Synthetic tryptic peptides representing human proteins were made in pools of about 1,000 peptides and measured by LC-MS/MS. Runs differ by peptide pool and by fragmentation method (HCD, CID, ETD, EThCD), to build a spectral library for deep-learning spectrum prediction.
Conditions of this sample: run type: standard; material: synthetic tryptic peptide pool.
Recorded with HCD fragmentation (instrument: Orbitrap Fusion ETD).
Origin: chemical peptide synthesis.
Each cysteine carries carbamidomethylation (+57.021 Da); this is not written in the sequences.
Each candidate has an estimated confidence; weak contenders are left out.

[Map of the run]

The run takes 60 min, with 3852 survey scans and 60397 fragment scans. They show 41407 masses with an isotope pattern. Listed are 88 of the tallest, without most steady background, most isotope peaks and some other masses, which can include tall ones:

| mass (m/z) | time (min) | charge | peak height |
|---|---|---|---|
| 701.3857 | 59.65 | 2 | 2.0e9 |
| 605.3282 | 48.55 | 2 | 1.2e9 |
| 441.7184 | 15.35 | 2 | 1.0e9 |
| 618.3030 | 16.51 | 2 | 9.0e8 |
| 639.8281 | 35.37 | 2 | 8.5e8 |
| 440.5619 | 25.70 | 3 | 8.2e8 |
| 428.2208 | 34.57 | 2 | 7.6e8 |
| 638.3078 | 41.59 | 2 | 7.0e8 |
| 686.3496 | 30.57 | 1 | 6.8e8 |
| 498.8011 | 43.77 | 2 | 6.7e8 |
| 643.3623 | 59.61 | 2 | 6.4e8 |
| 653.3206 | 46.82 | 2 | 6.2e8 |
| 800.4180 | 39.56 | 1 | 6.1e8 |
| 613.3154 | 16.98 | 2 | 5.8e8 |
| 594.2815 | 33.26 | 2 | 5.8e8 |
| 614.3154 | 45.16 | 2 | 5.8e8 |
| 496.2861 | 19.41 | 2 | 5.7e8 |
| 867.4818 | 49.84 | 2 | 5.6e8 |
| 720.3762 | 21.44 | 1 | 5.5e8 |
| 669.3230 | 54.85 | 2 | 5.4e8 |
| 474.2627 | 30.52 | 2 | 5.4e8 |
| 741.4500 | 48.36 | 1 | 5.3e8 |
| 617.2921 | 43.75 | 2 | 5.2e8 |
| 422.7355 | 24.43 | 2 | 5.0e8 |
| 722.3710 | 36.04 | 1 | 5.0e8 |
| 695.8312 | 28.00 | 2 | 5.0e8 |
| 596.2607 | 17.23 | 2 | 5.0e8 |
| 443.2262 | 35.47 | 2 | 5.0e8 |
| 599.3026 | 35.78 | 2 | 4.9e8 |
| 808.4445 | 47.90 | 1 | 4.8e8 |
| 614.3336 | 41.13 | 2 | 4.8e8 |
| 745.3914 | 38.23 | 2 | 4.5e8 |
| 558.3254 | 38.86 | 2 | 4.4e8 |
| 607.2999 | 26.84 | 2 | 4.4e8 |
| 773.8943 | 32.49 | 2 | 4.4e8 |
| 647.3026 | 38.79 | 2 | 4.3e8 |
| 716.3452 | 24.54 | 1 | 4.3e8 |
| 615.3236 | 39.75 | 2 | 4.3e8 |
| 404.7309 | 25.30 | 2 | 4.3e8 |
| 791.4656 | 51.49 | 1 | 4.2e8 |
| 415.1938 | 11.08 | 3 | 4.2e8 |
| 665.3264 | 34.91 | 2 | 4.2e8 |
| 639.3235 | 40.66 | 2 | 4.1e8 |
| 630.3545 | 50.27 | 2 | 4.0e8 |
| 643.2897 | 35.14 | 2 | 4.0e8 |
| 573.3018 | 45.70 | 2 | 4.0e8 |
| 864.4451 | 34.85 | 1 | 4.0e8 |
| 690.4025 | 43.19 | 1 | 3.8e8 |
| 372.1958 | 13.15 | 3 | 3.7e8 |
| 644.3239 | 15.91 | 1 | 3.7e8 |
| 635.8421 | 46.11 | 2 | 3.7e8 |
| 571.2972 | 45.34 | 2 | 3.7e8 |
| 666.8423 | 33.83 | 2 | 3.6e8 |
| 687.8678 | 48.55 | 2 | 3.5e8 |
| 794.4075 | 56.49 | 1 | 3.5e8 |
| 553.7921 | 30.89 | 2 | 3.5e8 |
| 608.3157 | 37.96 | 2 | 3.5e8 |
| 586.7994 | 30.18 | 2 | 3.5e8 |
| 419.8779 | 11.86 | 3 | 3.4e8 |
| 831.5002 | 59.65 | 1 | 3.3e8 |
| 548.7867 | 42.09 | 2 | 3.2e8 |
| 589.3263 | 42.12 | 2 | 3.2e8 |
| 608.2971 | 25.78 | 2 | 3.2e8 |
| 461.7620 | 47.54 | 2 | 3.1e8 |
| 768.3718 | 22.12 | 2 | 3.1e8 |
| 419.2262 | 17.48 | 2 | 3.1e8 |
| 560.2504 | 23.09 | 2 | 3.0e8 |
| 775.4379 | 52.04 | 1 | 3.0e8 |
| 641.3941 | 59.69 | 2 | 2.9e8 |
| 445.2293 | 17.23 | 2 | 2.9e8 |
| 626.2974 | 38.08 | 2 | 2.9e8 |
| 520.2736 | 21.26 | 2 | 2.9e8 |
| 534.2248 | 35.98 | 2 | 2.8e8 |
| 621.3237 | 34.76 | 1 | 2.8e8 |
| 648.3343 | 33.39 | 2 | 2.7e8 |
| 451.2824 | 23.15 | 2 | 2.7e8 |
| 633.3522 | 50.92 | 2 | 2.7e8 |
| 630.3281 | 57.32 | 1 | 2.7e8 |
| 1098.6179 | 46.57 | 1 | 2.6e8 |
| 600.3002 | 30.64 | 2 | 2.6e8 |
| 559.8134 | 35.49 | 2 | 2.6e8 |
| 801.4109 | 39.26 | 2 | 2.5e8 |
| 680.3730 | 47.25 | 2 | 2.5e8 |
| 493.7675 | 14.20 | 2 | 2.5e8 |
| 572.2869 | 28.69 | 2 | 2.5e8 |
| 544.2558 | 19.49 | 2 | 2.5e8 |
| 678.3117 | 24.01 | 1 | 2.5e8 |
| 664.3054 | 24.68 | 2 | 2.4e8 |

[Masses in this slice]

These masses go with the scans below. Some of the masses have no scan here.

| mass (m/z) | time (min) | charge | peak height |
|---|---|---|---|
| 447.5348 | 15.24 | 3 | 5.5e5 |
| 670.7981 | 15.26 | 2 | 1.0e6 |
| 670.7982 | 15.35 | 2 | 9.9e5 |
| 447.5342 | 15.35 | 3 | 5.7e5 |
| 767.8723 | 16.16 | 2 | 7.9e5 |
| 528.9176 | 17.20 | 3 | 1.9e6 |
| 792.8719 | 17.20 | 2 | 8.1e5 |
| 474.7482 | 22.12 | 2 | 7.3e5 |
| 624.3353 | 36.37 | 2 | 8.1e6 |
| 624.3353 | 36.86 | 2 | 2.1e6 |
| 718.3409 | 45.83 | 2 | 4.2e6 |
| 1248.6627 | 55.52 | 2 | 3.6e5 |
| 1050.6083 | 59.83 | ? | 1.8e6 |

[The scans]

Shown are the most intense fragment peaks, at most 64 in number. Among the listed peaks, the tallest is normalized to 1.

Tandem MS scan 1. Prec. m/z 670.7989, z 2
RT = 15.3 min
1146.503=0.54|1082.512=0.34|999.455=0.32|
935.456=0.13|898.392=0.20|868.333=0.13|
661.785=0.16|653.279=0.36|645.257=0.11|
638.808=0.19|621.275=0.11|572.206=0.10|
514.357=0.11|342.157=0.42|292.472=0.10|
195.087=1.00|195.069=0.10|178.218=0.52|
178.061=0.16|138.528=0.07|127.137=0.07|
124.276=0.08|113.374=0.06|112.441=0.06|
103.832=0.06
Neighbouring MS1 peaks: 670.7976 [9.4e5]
Candidate: GHFTSDTSSRM[+15.9949]V
Certainty: 90%
Identified fragments:
  195.087 b2
  342.157 b3
  645.257 b6
  661.785 precursor-H2O^2
  898.392 y8
  999.455 y9
  1082.512 y10-CH4SO
  1146.503 y10

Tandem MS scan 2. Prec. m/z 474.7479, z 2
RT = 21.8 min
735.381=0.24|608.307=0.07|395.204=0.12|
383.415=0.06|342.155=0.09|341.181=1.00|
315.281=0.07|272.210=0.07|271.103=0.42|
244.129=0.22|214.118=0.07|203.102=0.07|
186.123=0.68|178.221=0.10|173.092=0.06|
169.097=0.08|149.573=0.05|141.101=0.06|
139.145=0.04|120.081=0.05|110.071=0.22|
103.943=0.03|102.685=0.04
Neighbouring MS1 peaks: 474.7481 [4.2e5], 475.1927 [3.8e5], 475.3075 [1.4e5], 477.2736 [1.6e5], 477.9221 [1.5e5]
Candidate: NVSGHLPPGA
Certainty: 80%
Identified fragments:
  110.071 Imm-H
  186.123 a2
  214.118 b2
  244.129 y3
  341.181 y4
  395.204 internal SGHL
  608.307 b6
  735.381 y8

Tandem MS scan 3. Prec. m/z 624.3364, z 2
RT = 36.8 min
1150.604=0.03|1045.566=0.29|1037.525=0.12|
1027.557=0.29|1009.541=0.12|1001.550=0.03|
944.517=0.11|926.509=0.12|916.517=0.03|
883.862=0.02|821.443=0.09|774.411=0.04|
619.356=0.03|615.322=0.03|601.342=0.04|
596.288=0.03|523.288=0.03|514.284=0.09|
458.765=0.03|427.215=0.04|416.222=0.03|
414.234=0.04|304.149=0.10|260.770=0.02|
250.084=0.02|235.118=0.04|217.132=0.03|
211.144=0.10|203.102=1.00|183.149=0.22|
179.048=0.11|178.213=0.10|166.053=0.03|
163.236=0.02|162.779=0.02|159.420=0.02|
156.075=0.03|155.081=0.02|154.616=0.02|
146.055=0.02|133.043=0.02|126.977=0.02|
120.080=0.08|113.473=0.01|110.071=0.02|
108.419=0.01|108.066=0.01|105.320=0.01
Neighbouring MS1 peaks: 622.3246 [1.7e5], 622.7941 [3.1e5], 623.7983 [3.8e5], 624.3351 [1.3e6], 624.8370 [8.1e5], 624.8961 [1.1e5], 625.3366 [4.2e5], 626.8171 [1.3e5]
Candidate: PLKGSVQSFTPS
Certainty: 80%
Identified fragments:
  120.080 Imm-F
  183.149 a2
  203.102 y2
  211.144 b2
  304.149 y3
  514.284 b10-H2O^2
  523.288 b10^2
  615.322 precursor-H2O^2
  916.517 a9
  926.509 b9-H2O
  944.517 b9
  1027.557 b10-H2O
  1037.525 y10
  1045.566 b10
  1150.604 y11

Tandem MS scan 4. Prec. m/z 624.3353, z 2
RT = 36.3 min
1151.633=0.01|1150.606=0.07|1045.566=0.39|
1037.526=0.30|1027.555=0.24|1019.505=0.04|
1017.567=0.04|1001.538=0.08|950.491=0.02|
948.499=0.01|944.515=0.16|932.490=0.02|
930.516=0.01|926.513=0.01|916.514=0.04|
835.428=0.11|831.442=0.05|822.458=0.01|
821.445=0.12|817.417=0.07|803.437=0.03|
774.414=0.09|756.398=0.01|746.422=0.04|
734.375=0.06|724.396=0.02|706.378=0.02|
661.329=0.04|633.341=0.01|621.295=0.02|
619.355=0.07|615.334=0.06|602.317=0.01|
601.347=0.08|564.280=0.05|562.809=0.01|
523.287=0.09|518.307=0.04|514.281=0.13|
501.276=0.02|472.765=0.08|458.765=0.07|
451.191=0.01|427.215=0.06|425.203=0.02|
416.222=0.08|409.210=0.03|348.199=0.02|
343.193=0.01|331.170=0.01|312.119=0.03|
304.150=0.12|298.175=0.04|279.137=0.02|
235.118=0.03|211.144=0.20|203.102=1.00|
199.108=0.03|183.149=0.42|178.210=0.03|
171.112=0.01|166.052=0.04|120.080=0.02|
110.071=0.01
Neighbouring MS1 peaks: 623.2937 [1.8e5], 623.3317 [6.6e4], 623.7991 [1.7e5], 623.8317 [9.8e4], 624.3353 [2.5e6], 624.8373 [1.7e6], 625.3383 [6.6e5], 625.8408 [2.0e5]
Candidate: unidentified

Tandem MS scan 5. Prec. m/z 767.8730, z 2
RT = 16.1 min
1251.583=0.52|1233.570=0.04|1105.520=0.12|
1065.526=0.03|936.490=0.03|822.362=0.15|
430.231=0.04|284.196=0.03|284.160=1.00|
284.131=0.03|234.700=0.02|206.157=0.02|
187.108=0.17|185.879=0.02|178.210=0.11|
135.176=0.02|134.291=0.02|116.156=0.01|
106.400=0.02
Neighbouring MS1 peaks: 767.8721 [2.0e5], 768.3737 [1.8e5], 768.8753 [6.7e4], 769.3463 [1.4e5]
Candidate: KATEPPPSQEGEPPA
Certainty: 90%
Identified fragments:
  187.108 y2
  284.160 y3
  430.231 b4
  936.490 b9
  1065.526 b10
  1105.520 y11
  1233.570 b12-H2O
  1251.583 b12

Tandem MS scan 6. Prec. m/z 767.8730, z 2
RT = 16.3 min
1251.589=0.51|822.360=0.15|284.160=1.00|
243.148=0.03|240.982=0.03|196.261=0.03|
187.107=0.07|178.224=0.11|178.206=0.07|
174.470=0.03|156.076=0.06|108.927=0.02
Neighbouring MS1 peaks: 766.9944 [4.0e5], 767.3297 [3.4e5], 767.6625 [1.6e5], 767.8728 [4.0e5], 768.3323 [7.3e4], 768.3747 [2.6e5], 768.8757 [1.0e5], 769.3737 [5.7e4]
The same precursor as scan 5 and at about the same time. Shared peaks include that scan's b12, y2 and y3.
Candidate: KATEPPPSQEGEPPA
Certainty: 60%
Identified fragments:
  187.107 y2
  284.160 y3
  1251.589 b12

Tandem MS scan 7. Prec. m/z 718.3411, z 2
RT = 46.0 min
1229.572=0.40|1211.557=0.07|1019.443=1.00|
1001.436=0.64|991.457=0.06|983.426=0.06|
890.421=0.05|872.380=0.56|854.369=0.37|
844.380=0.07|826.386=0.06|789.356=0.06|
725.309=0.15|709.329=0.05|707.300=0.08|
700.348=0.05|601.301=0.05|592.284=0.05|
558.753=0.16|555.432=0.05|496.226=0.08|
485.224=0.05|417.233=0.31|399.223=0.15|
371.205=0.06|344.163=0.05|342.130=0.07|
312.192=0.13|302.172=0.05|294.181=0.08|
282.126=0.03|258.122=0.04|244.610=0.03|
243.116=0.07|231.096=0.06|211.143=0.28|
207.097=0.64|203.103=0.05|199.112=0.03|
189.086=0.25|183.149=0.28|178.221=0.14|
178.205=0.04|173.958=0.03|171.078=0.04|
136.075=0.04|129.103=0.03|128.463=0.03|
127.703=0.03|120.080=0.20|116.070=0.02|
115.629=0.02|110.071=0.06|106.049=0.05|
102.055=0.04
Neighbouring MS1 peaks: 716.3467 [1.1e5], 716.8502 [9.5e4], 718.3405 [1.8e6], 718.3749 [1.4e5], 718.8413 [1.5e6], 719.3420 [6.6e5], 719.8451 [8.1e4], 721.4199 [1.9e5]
Candidate: ETEVEHFFPLTS
Certainty: 99%
Identified fragments:
  102.055 a1
  106.049 y1
  110.071 Imm-H
  120.080 Imm-F
  183.149 internal PL-CO
  189.086 y2-H2O
  203.103 a2
  207.097 y2
  211.143 internal PL
  231.096 b2
  294.181 internal PLT-H2O
  302.172 y3-H2O
  312.192 internal PLT
  342.130 b3-H2O
  399.223 y4-H2O
  417.233 y4
  558.753 b9^2
  707.300 b6-H2O
  709.329 precursor-H2O^2
  725.309 b6
  844.380 a7
  854.369 b7-H2O
  872.380 b7
  1001.436 b8-H2O
  1019.443 b8
  1211.557 b10-H2O
  1229.572 b10

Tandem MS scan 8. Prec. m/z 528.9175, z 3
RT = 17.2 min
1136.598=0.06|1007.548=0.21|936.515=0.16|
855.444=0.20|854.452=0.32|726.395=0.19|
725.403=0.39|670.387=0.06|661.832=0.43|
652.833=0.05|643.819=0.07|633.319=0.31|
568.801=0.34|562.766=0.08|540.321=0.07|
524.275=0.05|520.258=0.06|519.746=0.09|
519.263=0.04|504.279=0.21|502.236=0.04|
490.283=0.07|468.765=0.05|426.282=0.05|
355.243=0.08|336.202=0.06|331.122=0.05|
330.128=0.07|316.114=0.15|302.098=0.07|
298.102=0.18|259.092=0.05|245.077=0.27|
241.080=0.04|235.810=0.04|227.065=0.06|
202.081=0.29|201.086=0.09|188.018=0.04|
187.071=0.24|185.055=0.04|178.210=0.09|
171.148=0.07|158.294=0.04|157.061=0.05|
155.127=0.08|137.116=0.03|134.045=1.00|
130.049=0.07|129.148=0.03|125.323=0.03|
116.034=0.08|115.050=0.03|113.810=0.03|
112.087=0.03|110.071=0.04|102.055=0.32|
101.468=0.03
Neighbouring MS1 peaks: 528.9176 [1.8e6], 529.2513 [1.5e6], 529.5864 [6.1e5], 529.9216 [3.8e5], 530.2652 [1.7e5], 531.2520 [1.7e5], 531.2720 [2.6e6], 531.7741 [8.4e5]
Candidate: VVHKETELAEEGED
Certainty: 99%
Identified fragments:
  102.055 Imm-E
  110.071 Imm-H
  116.034 y1-H2O
  134.045 y1
  171.148 a2
  187.071 internal EG
  201.086 internal AE
  241.080 internal EE-H2O
  245.077 y2-H2O
  259.092 internal EE
  298.102 internal EEG-H2O
  302.098 y3-H2O
  316.114 internal EEG
  330.128 internal AEE
  336.202 b3
  468.765 b8^2
  504.279 b9^2
  568.801 b10^2
  633.319 b11^2
  652.833 b12-H2O^2
  661.832 b12^2
  936.515 b8
  1007.548 b9
  1136.598 b10

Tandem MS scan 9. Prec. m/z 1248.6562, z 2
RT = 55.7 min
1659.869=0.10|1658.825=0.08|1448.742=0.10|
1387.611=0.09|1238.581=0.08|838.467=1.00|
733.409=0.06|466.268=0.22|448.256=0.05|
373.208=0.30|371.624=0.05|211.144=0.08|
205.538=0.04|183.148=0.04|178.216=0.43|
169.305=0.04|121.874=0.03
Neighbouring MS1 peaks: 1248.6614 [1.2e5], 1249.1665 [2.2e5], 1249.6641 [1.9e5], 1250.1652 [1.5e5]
Candidate: HLIASSCPGLSDPLPLPPGTLPLGS
Certainty: 60%
Identified fragments:
  183.148 internal PL-CO
  211.144 internal PL
  373.208 y4
  466.268 internal PPGTL
  838.467 y9
  1238.581 b12

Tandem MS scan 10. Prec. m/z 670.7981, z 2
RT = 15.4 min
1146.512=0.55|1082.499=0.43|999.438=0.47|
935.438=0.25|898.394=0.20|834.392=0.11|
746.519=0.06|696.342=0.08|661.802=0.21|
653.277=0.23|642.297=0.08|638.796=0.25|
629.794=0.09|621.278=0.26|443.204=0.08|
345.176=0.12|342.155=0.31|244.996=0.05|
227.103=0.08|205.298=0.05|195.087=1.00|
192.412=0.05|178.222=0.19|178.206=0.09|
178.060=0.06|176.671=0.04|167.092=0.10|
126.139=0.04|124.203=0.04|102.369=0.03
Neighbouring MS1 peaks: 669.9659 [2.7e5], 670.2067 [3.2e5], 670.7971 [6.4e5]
The same precursor as scan 1 and at about the same time. Recurring here: that scan's b2, b3, y8, y9 and y10.
Candidate: GHFTSDTSSRM[+15.9949]V
Certainty: 90%
Identified fragments:
  167.092 a2
  195.087 b2
  342.155 b3
  443.204 b4
  638.796 precursor-CH4SO^2
  642.297 y11^2
  661.802 precursor-H2O^2
  696.342 y6
  834.392 y8-CH4SO
  898.394 y8
  935.438 y9-CH4SO
  999.438 y9
  1146.512 y10

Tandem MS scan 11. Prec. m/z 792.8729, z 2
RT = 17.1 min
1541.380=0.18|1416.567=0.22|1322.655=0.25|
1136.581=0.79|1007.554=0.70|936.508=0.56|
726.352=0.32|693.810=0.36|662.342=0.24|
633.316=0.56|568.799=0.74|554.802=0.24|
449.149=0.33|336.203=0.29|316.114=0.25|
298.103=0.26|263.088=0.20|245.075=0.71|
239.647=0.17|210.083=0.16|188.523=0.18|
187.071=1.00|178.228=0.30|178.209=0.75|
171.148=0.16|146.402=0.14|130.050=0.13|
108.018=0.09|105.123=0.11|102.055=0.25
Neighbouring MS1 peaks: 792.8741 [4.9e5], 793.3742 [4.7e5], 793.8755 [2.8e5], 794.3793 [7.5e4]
The same neutral mass as scan 8, in a different charge state and at about the same time. The peaks in common include scan 8's b3, b8, b9, b10, b10^2 and b11^2.
Candidate: VVHKETELAEEGED
Certainty: 99%
Identified fragments:
  102.055 Imm-E
  171.148 a2
  187.071 internal EG
  245.075 y2-H2O
  263.088 y2
  298.103 internal EEG-H2O
  316.114 internal EEG
  336.203 b3
  449.149 y4
  568.799 b10^2
  633.316 b11^2
  693.810 y12^2
  726.352 b13^2
  936.508 b8
  1007.554 b9
  1136.581 b10
  1322.655 b12

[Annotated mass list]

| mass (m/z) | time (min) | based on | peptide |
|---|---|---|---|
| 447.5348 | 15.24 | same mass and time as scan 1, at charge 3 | GHFTSDTSSRM[+15.9949]V |
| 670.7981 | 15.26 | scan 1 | GHFTSDTSSRM[+15.9949]V |
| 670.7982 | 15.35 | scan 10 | GHFTSDTSSRM[+15.9949]V |
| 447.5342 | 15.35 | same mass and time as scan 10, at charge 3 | GHFTSDTSSRM[+15.9949]V |
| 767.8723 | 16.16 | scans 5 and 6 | KATEPPPSQEGEPPA |
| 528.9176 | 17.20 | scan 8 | VVHKETELAEEGED |
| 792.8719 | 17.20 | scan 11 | VVHKETELAEEGED |
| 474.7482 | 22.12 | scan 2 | NVSGHLPPGA (uncertain) |
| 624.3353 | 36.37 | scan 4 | no label |
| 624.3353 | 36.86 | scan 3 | PLKGSVQSFTPS (uncertain) |
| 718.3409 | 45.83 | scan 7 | ETEVEHFFPLTS |
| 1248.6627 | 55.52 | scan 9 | HLIASSCPGLSDPLPLPPGTLPLGS (uncertain) |
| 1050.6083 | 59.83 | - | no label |